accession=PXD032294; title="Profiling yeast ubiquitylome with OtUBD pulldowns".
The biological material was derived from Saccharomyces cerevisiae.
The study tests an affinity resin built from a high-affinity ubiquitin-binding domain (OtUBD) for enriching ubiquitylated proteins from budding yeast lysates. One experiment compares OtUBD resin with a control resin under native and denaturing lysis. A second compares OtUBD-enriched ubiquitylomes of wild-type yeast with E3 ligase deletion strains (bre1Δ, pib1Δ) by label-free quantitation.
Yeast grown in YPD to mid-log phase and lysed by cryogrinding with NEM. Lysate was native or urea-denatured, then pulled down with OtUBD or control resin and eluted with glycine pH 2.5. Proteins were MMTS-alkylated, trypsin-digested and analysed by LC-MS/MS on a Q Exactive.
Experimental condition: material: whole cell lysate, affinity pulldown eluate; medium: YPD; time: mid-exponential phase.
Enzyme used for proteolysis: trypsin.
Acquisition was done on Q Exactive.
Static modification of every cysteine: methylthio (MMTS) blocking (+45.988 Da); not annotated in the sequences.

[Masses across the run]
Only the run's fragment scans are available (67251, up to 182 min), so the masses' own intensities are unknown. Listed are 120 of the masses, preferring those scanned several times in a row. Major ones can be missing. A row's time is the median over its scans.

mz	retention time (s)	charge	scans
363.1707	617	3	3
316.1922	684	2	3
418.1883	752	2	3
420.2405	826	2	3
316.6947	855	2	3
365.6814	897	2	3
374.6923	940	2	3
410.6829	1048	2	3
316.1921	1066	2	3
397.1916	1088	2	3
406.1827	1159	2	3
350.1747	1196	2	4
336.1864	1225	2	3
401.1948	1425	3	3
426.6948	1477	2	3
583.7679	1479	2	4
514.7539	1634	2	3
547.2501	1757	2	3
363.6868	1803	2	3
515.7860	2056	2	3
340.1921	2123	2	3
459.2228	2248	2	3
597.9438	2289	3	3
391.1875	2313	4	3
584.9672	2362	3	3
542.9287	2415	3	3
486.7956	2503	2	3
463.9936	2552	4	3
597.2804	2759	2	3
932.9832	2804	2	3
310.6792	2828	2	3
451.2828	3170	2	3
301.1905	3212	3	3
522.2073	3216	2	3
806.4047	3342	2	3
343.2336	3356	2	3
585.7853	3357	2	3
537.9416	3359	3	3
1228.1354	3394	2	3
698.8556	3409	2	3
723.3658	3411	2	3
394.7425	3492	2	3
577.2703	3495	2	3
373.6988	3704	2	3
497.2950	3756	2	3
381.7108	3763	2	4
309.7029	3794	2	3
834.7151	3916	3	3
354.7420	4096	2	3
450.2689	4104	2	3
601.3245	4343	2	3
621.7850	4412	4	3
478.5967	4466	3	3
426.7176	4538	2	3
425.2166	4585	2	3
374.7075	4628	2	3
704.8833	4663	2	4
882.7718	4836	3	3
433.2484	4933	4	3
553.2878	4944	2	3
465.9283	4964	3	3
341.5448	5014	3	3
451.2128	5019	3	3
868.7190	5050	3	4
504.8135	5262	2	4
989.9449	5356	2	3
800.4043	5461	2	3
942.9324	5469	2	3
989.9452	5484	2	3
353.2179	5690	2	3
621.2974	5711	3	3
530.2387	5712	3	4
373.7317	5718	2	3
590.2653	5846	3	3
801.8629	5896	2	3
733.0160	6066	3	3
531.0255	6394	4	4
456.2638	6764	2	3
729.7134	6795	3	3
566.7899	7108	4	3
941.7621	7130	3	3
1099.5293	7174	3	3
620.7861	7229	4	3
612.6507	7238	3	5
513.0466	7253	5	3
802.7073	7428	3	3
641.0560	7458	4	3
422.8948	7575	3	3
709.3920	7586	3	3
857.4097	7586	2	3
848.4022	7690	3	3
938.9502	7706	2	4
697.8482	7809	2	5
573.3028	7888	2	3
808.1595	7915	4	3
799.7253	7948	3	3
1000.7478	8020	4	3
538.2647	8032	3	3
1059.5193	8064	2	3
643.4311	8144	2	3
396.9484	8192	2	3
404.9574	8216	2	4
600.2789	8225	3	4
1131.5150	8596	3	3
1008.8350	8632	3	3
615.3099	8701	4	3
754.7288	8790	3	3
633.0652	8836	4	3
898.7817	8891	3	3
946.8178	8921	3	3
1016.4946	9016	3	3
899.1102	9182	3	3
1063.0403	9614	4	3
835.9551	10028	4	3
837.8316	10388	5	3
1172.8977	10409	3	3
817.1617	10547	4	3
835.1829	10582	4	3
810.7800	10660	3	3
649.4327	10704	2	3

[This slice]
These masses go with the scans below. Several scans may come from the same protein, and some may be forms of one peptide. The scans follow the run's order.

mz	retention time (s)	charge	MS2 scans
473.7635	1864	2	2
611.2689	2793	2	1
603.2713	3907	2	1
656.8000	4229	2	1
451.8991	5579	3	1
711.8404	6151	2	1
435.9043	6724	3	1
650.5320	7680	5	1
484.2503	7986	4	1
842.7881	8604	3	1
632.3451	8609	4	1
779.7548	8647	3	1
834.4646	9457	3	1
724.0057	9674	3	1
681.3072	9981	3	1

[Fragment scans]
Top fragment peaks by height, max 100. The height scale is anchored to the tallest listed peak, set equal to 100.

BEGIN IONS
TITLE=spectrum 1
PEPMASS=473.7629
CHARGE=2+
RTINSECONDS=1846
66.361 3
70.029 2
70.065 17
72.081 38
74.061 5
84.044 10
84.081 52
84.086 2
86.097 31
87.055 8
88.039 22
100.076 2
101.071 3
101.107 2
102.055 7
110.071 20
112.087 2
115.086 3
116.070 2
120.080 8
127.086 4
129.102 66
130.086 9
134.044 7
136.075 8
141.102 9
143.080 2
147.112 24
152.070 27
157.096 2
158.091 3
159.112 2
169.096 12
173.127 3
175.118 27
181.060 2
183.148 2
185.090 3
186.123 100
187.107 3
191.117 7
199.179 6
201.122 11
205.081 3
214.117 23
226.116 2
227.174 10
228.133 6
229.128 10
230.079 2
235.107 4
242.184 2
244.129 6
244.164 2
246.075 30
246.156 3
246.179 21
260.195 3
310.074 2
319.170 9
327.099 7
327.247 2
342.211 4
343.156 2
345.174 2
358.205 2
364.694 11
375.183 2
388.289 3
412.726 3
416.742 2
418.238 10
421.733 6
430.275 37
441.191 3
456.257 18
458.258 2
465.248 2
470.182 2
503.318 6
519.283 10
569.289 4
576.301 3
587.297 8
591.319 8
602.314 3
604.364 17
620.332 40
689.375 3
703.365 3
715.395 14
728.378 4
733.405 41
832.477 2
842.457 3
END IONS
Ranked matches: {"NVETDKLK": 0.99}
Peak labels: imm V at 72.081, imm T at 74.061, imm E-H2O at 84.044, imm K-NH3 at 84.081, imm L/I at 86.097, a1 at 87.055, imm D at 88.039, imm K at 101.107, imm E at 102.055, y1-H2O at 129.102, y1-NH3 at 130.086, y1 at 147.112, a2 at 186.123, b2 at 214.117, y2-H2O at 242.184, y2 at 260.195, b3 at 343.156, internal-TDK at 345.174, y6-H2O^2+ at 358.205, y3 at 388.289, y7^2+ at 416.742, internal-TDKL at 458.258, precursor-NH3^2+ at 465.248, y4 at 503.318, y5 at 604.364, y6-H2O at 715.395, y6 at 733.405, y7 at 832.477

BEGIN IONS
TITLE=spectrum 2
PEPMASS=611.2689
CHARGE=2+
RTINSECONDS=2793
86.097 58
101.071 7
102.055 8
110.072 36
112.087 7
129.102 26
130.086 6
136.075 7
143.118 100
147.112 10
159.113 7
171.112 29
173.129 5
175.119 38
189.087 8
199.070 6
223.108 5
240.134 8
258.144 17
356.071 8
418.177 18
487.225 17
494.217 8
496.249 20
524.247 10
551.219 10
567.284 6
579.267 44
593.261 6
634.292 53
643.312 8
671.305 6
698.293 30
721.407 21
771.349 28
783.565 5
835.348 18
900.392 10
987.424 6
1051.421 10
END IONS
Ranked matches: {"GLSEHFNM[Oxidation]DR": 0.99}
Peak labels: imm L/I at 86.097, imm E at 102.055, imm H at 110.072, imm R-NH3 at 112.087, a2 at 143.118, b2 at 171.112, y1 at 175.119, b3-H2O at 240.134, b3 at 258.144, y6^2+ at 418.177, y4-CH4SO at 487.225, a5 at 496.249, b5 at 524.247, y4 at 551.219, precursor-CH4SO^2+ at 579.267, y5-CH4SO at 634.292, b6 at 671.305, y5 at 698.293, y6-CH4SO at 771.349, y6 at 835.348, y7-CH4SO at 900.392, y8-CH4SO at 987.424, y8 at 1051.421

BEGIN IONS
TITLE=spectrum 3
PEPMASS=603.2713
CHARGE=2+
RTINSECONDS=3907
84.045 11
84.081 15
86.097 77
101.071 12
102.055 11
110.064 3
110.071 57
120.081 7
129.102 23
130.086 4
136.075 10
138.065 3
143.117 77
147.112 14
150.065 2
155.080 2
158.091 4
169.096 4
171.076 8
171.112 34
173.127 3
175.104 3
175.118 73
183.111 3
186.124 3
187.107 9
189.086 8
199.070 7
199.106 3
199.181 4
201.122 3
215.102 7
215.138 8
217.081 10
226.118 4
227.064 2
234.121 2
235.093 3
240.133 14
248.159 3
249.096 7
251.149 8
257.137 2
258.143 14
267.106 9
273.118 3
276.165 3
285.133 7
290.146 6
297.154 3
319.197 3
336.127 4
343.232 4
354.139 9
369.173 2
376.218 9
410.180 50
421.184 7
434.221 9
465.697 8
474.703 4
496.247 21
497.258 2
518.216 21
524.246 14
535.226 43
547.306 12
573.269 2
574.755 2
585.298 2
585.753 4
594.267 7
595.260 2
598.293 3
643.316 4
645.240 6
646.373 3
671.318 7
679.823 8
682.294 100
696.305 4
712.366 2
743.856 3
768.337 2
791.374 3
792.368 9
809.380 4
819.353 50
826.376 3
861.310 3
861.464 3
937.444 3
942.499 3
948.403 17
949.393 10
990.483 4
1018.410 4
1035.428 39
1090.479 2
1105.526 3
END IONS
Compared with scan 2, this peptide measures about 16.00 Da lighter. Shared peaks include scan 2's b2, b3, b5, b6 and y1. Moved by the same mass, divided by the ion's charge: that scan's y4 to 535.226, y5 to 682.294, y6 to 819.353, y6^2+ to 410.180, y8 to 1035.428.
Ranked matches: {"GLSEHFNMDR": 0.99}
Peak labels: imm E-H2O at 84.045, imm L/I at 86.097, imm E at 102.055, imm H at 110.071, imm F at 120.081, a2 at 143.117, y1-NH3 at 158.091, b2 at 171.112, internal-LS-CO at 173.127, y1 at 175.118, internal-LS-H2O at 183.111, internal-SE-CO at 189.086, internal-SE-H2O at 199.070, internal-LS at 201.122, internal-SE at 217.081, b3-H2O at 240.133, internal-EH-H2O at 249.096, internal-HF-CO at 257.137, b3 at 258.143, internal-EH at 267.106, y2-NH3 at 273.118, internal-HF at 285.133, y2 at 290.146, internal-SEH-H2O at 336.127, internal-SEH at 354.139, b4-H2O at 369.173, y6^2+ at 410.180, y3 at 421.184, y7-H2O^2+ at 465.697, y7^2+ at 474.703, a5 at 496.247, y8^2+ at 518.216, b5 at 524.246, y4 at 535.226, y9^2+ at 574.755, precursor-H2O^2+ at 594.267, a6 at 643.316, b6 at 671.318, y5 at 682.294, b7-NH3 at 768.337, y6 at 819.353, y7 at 948.403, y8-NH3 at 1018.410, y8 at 1035.428

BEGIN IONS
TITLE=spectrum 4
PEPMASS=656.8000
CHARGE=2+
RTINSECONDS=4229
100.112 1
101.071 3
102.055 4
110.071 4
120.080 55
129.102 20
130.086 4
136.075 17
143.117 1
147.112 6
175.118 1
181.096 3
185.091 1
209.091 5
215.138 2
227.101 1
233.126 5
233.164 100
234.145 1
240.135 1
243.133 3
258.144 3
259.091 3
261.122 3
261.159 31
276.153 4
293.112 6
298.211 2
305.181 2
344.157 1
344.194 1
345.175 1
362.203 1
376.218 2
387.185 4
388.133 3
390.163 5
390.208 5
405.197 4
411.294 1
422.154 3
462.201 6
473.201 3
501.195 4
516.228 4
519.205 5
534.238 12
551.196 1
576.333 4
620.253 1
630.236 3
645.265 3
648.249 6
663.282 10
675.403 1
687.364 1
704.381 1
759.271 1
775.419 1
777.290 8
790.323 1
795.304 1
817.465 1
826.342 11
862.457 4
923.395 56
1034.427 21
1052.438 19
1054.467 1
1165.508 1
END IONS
Ranked matches: {"FIEPYEEEEK": 0.99}
Peak labels: imm E at 102.055, imm F at 120.080, y1-H2O at 129.102, y1-NH3 at 130.086, imm Y at 136.075, y1 at 147.112, internal-EP-H2O at 209.091, internal-IE-CO at 215.138, internal-EP at 227.101, internal-PY-CO at 233.126, a2 at 233.164, internal-IE at 243.133, y2-H2O at 258.144, internal-EE at 259.091, internal-PY at 261.122, b2 at 261.159, y2 at 276.153, internal-YE at 293.112, a3 at 362.203, y3-H2O at 387.185, internal-EEE at 388.133, internal-EPY at 390.163, y3 at 405.197, internal-YEE at 422.154, y7^2+ at 462.201, y4-H2O at 516.228, internal-EPYE at 519.205, y4 at 534.238, internal-YEEE at 551.196, y5-H2O at 645.265, internal-PYEEE at 648.249, y5 at 663.282, internal-PYEEEE at 777.290, y6 at 826.342, y7 at 923.395, y8-H2O at 1034.427, y8 at 1052.438

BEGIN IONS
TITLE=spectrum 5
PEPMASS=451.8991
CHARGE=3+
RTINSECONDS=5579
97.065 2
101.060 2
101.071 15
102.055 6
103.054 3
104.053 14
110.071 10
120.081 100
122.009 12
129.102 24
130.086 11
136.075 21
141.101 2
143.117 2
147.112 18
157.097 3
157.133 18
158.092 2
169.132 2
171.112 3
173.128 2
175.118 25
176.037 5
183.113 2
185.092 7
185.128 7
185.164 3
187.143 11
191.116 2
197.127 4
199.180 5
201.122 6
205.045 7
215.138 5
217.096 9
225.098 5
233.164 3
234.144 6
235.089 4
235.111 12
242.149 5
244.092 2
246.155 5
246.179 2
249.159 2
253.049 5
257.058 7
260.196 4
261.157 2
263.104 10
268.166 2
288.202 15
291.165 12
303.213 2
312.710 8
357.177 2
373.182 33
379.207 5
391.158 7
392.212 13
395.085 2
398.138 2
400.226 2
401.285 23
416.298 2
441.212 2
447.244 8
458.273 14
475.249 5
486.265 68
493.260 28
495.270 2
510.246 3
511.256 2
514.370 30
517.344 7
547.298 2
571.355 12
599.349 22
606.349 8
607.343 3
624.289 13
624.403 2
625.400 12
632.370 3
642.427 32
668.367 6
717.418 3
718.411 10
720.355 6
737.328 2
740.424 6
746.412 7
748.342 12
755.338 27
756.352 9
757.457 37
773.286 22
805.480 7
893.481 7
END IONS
Ranked matches: {"RSELICLTTGSK": 0.99}
Peak labels: imm E at 102.055, y1-H2O at 129.102, y1-NH3 at 130.086, y1 at 147.112, y2 at 234.144, y3 at 291.165, b3 at 373.182, y4 at 392.212, a4 at 458.273, y5-H2O at 475.249, b4 at 486.265, y5 at 493.260, a5 at 571.355, b5 at 599.349, y6 at 606.349, a6 at 720.355, y7-H2O at 737.328, b6 at 748.342, y7 at 755.338
Apparently also in the isolation window: FDQLIIR, 2+, precursor 452.77. Ions: y1 at 175.118, y2 at 288.202, b3 at 391.158, y3 at 401.285, y4 at 514.370, y5 at 642.427, y6 at 757.457

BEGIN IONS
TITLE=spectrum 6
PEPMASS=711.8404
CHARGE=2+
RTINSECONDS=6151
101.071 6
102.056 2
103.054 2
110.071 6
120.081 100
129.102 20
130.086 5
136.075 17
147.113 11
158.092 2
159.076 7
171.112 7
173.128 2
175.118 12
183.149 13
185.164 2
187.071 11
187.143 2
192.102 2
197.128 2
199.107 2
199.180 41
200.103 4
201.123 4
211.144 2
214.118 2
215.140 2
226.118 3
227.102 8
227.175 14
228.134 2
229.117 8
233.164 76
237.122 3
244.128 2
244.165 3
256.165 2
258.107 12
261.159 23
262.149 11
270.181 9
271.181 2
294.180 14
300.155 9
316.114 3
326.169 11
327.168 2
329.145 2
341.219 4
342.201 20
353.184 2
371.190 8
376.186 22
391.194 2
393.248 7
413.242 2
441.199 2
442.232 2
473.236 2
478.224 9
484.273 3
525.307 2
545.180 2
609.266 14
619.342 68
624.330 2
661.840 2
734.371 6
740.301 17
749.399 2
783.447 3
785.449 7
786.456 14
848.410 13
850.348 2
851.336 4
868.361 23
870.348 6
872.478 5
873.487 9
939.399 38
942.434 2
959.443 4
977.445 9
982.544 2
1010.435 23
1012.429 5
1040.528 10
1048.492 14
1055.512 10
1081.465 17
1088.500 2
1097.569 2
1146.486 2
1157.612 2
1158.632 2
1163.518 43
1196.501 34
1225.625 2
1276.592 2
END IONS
Ranked matches: {"LLDAAAQMMSESR": 0.99}
Peak labels: imm Q at 101.071, imm E at 102.056, y1-NH3 at 158.092, y1 at 175.118, a2 at 199.180, internal-AAA at 214.118, b2 at 227.175, internal-DAA at 258.107, y2 at 262.149, internal-LDA at 300.155, internal-DAAA at 329.145, b3 at 342.201, internal-LDAA at 371.190, y3 at 391.194, b4 at 413.242, y4 at 478.224, b5 at 484.273, y5 at 609.266, y6 at 740.301, y7-H2O at 850.348, y7-NH3 at 851.336, y7 at 868.361, y8 at 939.399, y9 at 1010.435, y10 at 1081.465, y11 at 1196.501

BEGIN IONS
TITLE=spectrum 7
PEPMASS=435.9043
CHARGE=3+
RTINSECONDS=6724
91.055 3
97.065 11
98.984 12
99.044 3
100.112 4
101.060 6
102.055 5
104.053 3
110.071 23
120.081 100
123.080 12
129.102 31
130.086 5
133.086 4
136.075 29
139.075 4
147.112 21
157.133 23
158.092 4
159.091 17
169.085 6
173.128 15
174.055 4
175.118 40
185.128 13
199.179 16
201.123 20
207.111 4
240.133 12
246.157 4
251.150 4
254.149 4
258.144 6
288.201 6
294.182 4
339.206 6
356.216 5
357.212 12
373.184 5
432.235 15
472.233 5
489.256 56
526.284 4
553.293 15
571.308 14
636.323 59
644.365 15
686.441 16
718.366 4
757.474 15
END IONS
Ranked matches: {"EKVDVVFGWAR": 0.99}
Peak labels: a1 at 102.055, imm F at 120.081, y1-NH3 at 158.092, imm W at 159.091, y1 at 175.118, b2-H2O at 240.133, y2 at 246.157, b2 at 258.144, b3-H2O at 339.206, b3 at 357.212, y3 at 432.235, y4 at 489.256, b5-H2O at 553.293, b5 at 571.308, y5 at 636.323, y6-NH3 at 718.366

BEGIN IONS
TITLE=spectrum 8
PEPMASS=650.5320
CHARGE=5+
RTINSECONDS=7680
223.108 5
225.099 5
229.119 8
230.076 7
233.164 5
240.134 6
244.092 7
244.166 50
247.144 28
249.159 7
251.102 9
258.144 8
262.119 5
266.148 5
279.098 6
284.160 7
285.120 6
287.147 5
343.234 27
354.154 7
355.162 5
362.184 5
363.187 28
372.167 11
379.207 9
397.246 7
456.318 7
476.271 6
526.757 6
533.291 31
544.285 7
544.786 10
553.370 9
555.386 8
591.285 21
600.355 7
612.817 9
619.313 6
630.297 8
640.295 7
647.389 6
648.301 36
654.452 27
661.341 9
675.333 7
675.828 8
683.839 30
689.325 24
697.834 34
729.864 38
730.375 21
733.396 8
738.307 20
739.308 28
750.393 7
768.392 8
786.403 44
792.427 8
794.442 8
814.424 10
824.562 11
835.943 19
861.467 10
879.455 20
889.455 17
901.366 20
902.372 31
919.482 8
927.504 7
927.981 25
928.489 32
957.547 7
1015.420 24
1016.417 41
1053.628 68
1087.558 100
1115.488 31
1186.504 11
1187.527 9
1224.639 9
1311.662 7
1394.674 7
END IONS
Ranked matches: {"FRNDKLDYENVPSVIFSHPEAGSIGISEK": 0.99}
Peak labels: internal-SH at 225.099, internal-LD at 229.119, internal-ND at 230.076, internal-EN at 244.092, internal-DY-CO at 251.102, y2-H2O at 258.144, internal-VPS-H2O at 266.148, internal-DY at 279.098, internal-VPS at 284.160, b2-NH3 at 287.147, internal-FSH-H2O at 354.154, internal-PEAG at 355.162, y3 at 363.187, internal-FSH at 372.167, b6-NH3^2+ at 379.207, internal-PSVI at 397.246, y4 at 476.271, b8^2+ at 526.757, y5 at 533.291, y11^2+ at 544.285, b9^2+ at 591.285, y12^2+ at 612.817, b10^2+ at 648.301, b5 at 661.341, b11-NH3^2+ at 689.325, b11^2+ at 697.834, y14^2+ at 729.864, y7 at 733.396, y15^2+ at 786.403, y16^2+ at 835.943, y9 at 861.467, y17^2+ at 879.455, b7 at 889.455, y18-NH3^2+ at 919.482, y18^2+ at 927.981, y18^2+ iso1 at 928.489, y11 at 1087.558, y12 at 1224.639, y13 at 1311.662, b11 at 1394.674

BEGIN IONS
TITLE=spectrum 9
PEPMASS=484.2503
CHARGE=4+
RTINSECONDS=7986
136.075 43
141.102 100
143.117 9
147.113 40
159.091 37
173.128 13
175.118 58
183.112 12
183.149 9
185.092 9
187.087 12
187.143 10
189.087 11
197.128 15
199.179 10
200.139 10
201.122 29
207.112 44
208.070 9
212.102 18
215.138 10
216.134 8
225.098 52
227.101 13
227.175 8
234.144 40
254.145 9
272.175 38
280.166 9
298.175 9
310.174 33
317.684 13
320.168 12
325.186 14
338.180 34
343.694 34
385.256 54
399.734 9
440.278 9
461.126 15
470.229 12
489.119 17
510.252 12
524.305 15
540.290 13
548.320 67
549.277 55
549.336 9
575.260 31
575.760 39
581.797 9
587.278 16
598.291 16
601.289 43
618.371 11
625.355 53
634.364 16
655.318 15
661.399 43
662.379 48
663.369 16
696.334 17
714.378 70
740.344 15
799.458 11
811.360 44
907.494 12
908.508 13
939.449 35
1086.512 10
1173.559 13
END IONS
Ranked matches: {"LSHPNIVSFKDWFESK": 0.99}
Peak labels: y1 at 147.113, imm W at 159.091, a2 at 173.128, b2-H2O at 183.112, b2 at 201.122, y2-H2O at 216.134, y2 at 234.144, b3-H2O at 320.168, internal-PNI at 325.186, b3 at 338.180, y7^2+ at 470.229, y4 at 510.252, b5 at 549.277, y9^2+ at 587.278, y5 at 696.334, y6 at 811.360, y7 at 939.449, y8 at 1086.512, y9 at 1173.559

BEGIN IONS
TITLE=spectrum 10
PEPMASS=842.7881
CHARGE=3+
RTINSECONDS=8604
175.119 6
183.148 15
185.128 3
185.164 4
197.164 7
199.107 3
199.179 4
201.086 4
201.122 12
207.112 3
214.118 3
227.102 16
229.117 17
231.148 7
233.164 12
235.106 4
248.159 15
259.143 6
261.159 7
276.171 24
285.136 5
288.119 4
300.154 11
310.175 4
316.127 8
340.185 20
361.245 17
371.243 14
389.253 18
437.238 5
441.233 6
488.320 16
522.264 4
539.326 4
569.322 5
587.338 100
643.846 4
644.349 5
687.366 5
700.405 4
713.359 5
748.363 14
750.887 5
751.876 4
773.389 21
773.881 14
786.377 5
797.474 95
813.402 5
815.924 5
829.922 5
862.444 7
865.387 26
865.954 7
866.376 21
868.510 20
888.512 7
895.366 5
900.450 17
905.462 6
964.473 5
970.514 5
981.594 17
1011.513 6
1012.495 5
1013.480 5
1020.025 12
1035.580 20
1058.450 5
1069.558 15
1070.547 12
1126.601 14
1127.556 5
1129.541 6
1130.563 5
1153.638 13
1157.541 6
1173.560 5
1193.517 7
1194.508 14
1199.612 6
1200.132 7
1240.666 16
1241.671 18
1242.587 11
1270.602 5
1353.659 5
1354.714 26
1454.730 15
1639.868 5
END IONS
Ranked matches: {"KFIVTEGIFHNSGDLAPLPELTK": 0.99}
Peak labels: internal-LA at 185.128, internal-PE-CO at 199.107, internal-VT at 201.122, internal-PE at 227.102, internal-DL at 229.117, internal-FI-CO at 233.164, y2 at 248.159, b2-NH3 at 259.143, internal-FI at 261.159, b2 at 276.171, internal-FH at 285.136, internal-TEG at 288.119, internal-EGI at 300.154, internal-LPE at 340.185, y3 at 361.245, b3-H2O at 371.243, b3 at 389.253, internal-PLPE at 437.238, internal-PELT at 441.233, b4 at 488.320, y5-H2O at 569.322, y5 at 587.338, b11^2+ at 643.846, b11^2+ iso1 at 644.349, b12^2+ at 687.366, b6-H2O at 700.405, b14^2+ at 773.389, y7 at 797.474, b15^2+ at 829.922, y8 at 868.510, b8 at 888.512, b17-NH3^2+ at 905.462, b18^2+ at 970.514, y9 at 981.594, y19-NH3^2+ at 1011.513, y19^2+ at 1020.025, b9 at 1035.580, y20^2+ at 1069.558, y11 at 1153.638, y12 at 1240.666, y12 iso1 at 1241.671, y13 at 1354.714

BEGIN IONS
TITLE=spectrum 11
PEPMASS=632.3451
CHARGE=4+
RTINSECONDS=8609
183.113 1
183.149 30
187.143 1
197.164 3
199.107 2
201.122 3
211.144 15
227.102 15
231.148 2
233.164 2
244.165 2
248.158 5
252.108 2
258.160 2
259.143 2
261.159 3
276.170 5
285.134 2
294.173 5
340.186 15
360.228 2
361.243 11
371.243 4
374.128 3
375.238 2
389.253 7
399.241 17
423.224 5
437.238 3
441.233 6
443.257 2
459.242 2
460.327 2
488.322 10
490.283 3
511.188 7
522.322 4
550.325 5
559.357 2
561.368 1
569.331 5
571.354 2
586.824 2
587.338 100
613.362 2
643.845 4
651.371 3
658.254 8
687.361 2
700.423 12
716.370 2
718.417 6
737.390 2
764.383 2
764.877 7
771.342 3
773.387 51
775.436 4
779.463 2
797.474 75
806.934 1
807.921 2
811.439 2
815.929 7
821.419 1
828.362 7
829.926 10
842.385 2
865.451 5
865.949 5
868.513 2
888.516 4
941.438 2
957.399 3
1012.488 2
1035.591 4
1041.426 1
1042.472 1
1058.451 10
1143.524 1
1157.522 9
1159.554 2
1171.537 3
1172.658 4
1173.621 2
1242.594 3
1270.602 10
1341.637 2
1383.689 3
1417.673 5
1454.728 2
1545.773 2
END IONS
The same neutral mass as scan 10, in a different charge state and at about the same time. The peaks in common include scan 10's b12^2+, b14^2+, b15^2+, y2, y3, y5, y7 and y8.
Ranked matches: {"KFIVTEGIFHNSGDLAPLPELTK": 0.99}
Peak labels: internal-VT-H2O at 183.113, internal-PL-CO at 183.149, internal-PE-CO at 199.107, internal-VT at 201.122, internal-PL at 211.144, internal-PE at 227.102, internal-FI-CO at 233.164, y2 at 248.158, internal-HN at 252.108, b2-H2O at 258.160, b2-NH3 at 259.143, internal-FI at 261.159, b2 at 276.170, internal-FH at 285.134, y5^2+ at 294.173, internal-LPE at 340.186, internal-FIV at 360.228, y3 at 361.243, b3-H2O at 371.243, internal-NSGD at 374.128, b3 at 389.253, y7^2+ at 399.241, internal-PLPE at 437.238, internal-PELT at 441.233, a4 at 460.327, b4 at 488.322, y4 at 490.283, internal-PLPEL at 550.325, y5-H2O at 569.331, b5-H2O at 571.354, b10^2+ at 586.824, y5 at 587.338, b11^2+ at 643.845, internal-PLPELT at 651.371, b12^2+ at 687.361, y6 at 700.423, b6 at 718.417, y14-H2O^2+ at 737.390, b14-H2O^2+ at 764.383, b14-NH3^2+ at 764.877, b14^2+ at 773.387, b7 at 775.436, y7-H2O at 779.463, y7 at 797.474, b15-NH3^2+ at 821.419, b15^2+ at 829.926, b16^2+ at 865.451, b16^2+ iso1 at 865.949, y8 at 868.513, b8 at 888.516, b9 at 1035.591, b14 at 1545.773

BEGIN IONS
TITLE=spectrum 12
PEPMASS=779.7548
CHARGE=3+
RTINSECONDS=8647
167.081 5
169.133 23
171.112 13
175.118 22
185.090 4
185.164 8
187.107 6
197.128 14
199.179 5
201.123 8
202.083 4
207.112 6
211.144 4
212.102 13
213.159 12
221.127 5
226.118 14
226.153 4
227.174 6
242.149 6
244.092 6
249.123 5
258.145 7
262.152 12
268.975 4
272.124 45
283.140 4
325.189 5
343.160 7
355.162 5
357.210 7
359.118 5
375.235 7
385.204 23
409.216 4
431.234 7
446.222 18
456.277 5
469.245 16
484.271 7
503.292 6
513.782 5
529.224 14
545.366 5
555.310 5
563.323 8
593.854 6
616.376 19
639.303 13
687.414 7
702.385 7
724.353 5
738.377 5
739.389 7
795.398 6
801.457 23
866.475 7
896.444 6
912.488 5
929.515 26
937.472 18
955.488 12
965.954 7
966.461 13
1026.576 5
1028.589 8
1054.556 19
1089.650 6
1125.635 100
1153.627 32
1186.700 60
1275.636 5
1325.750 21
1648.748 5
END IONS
Ranked matches: {"GDVIVADDQVSLPVQNALQLSR": 0.99}
Peak labels: y1 at 175.118, y2 at 262.152, b3 at 272.124, internal-PVQ at 325.189, internal-DQV at 343.160, a4 at 357.210, internal-DDQ at 359.118, y3 at 375.235, b4 at 385.204, b5 at 484.271, y4 at 503.292, b6 at 555.310, y10^2+ at 563.323, y5 at 616.376, y6 at 687.414, y7 at 801.457, y8-NH3 at 912.488, y8 at 929.515, y9 at 1028.589, y10 at 1125.635, y12 at 1325.750

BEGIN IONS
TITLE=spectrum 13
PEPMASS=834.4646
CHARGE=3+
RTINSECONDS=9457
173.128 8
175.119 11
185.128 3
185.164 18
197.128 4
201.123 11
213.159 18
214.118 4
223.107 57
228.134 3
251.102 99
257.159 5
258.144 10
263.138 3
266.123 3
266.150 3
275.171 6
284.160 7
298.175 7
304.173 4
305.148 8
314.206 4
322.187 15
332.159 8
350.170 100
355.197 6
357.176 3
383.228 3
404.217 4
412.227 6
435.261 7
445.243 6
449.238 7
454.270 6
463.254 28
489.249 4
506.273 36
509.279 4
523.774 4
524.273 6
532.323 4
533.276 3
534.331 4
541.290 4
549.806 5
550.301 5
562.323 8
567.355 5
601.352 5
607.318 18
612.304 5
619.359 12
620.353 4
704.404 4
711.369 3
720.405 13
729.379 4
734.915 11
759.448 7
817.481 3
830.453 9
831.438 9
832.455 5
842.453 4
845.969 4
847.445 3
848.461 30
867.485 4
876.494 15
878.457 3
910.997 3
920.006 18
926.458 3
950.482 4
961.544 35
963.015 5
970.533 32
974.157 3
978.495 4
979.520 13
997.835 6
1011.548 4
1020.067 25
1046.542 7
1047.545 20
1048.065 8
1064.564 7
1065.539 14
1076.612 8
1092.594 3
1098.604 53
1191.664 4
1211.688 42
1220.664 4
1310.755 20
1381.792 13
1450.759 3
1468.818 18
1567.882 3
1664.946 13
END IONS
Ranked matches: {"SYVIVTSSPVSAVLHLQLTPAYR": 0.99}
Peak labels: internal-VT-CO at 173.128, y1 at 175.119, internal-VI-CO at 185.164, internal-PV at 197.128, internal-VT at 201.123, internal-VI at 213.159, a2 at 223.107, b2 at 251.102, internal-VSA at 258.144, internal-YV at 263.138, internal-SPV-H2O at 266.150, internal-SPV at 284.160, internal-IVT at 314.206, b3-H2O at 332.159, b3 at 350.170, internal-PVSA at 355.197, internal-LTPA at 383.228, a4 at 435.261, b4-H2O at 445.243, b4 at 463.254, y4-NH3 at 489.249, y4 at 506.273, a5 at 534.331, y9-NH3^2+ at 541.290, y9^2+ at 549.806, b5 at 562.323, y5 at 607.318, y6 at 720.405, y13^2+ at 734.915, y7-H2O at 830.453, y7-NH3 at 831.438, y7 at 848.461, y16-H2O^2+ at 867.485, y16^2+ at 876.494, y17-H2O^2+ at 910.997, y17^2+ at 920.006, y8 at 961.544, y18^2+ at 970.533, y19-NH3^2+ at 1011.548, y19^2+ at 1020.067, y20^2+ at 1076.612, y9 at 1098.604, y10 at 1211.688, y11 at 1310.755, y12 at 1381.792, y13 at 1468.818, y14 at 1567.882, y15 at 1664.946

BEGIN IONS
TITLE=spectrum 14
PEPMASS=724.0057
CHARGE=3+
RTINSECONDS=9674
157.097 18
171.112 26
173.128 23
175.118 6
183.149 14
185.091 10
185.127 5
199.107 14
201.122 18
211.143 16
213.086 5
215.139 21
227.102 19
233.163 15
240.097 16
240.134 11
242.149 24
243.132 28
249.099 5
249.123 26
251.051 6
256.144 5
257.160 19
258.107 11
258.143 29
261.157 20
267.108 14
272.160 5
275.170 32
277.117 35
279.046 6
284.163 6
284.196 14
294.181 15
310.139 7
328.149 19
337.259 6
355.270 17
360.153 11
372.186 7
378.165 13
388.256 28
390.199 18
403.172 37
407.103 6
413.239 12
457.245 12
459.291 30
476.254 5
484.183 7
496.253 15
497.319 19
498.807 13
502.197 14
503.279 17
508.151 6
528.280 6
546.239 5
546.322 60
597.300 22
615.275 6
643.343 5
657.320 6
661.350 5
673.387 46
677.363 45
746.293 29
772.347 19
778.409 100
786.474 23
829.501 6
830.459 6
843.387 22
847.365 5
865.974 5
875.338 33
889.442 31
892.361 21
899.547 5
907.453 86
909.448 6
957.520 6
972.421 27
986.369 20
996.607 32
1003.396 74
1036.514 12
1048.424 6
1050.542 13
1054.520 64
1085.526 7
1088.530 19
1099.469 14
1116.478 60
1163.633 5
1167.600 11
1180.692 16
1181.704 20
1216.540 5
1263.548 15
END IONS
Ranked matches: {"KFGYTCEQLFETMSALQK": 0.99}
Peak labels: internal-AL at 185.127, internal-LF-CO at 233.163, internal-EQ-H2O at 240.097, internal-QL at 242.149, internal-FE-CO at 249.123, internal-TC at 251.051, y2-H2O at 257.160, internal-EQ at 258.107, y2-NH3 at 258.143, internal-LF at 261.157, internal-SAL at 272.160, y2 at 275.170, internal-FE at 277.117, internal-CE at 279.046, internal-FET-H2O at 360.153, internal-FET at 378.165, y3 at 388.256, internal-LFE at 390.199, internal-CEQ at 407.103, y4 at 459.291, b4 at 496.253, b8^2+ at 502.197, internal-TCEQ at 508.151, y5 at 546.322, b5 at 597.300, y6 at 677.363, b6 at 746.293, y7 at 778.409, b7 at 875.338, y8-H2O at 889.442, y8 at 907.453, b8-NH3 at 986.369, b8 at 1003.396, y9-H2O at 1036.514, y9 at 1054.520, b9 at 1116.478, y10 at 1167.600, b10 at 1263.548

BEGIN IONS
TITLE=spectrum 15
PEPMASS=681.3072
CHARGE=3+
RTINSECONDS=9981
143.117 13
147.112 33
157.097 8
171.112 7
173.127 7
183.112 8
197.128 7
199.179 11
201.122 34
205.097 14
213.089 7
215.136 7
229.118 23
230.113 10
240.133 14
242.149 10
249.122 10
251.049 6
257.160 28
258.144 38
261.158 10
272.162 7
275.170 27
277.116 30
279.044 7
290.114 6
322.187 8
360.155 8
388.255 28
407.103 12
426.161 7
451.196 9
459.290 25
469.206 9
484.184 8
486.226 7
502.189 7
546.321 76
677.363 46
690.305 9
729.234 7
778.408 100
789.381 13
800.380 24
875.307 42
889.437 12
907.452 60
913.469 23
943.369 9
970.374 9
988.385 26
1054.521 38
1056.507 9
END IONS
Relative to scan 14, the neutral mass is about 128.10 Da lighter. The peaks in common include that scan's y2, y3, y4, y5, y6, y7, y8 and y9. Shifted by that mass: that scan's b5 to 469.206 (b4 here), b8 to 875.307 (b7 here), b9 to 988.385 (b8 here).
Ranked matches: {"FGYTCEQLFETMSALQK": 0.99}
Peak labels: y1 at 147.112, b2 at 205.097, internal-QL at 242.149, internal-FE-CO at 249.122, internal-TC at 251.049, y2-H2O at 257.160, y2-NH3 at 258.144, internal-LF at 261.158, y2 at 275.170, internal-FE at 277.116, internal-CE at 279.044, internal-MSA at 290.114, y3 at 388.255, internal-CEQ at 407.103, b4-H2O at 451.196, y4 at 459.290, b4 at 469.206, y5 at 546.321, y6 at 677.363, b6-H2O at 729.234, y7 at 778.408, b7 at 875.307, y8-H2O at 889.437, y8 at 907.452, b8-H2O at 970.374, b8 at 988.385, y9 at 1054.521

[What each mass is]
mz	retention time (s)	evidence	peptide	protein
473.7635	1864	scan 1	NVETDKLK	GLR1
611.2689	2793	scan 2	GLSEHFNM[Oxidation]DR	LCB1
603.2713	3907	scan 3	GLSEHFNMDR	LCB1
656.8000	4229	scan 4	FIEPYEEEEK	LCB1
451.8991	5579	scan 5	RSELICLTTGSK	RAD51
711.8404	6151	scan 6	LLDAAAQMMSESR	RAD51
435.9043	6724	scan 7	EKVDVVFGWAR	GLR1
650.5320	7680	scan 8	FRNDKLDYENVPSVIFSHPEAGSIGISEK	GLR1
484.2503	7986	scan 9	LSHPNIVSFKDWFESK	CMK2
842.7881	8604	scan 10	KFIVTEGIFHNSGDLAPLPELTK	LCB1
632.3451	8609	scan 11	KFIVTEGIFHNSGDLAPLPELTK	LCB1
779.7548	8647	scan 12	GDVIVADDQVSLPVQNALQLSR	LCB1
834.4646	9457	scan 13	SYVIVTSSPVSAVLHLQLTPAYR	LCB1
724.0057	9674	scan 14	KFGYTCEQLFETMSALQK	LCB1
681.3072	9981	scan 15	FGYTCEQLFETMSALQK	LCB1

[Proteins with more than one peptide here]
- Scans 1, 7 and 8: 3 peptides of Glutathione reductase (GLR1, P41921). These scans cover residues 130-140, 267-274 and 362-390 of its 483 residues.
- Scans 2, 3, 4, 10, 11, 12, 13, 14 and 15: 7 peptides of Serine palmitoyltransferase 1 (LCB1, P25045). These scans cover residues 229-250, 286-308, 334-343, 432-454, 457-474 and 481-490 of its 558 residues.
- Scans 5 and 6: 2 peptides of DNA repair protein RAD51 (RAD51, P25454). These scans cover residues 154-165 and 261-273 of its 400 residues.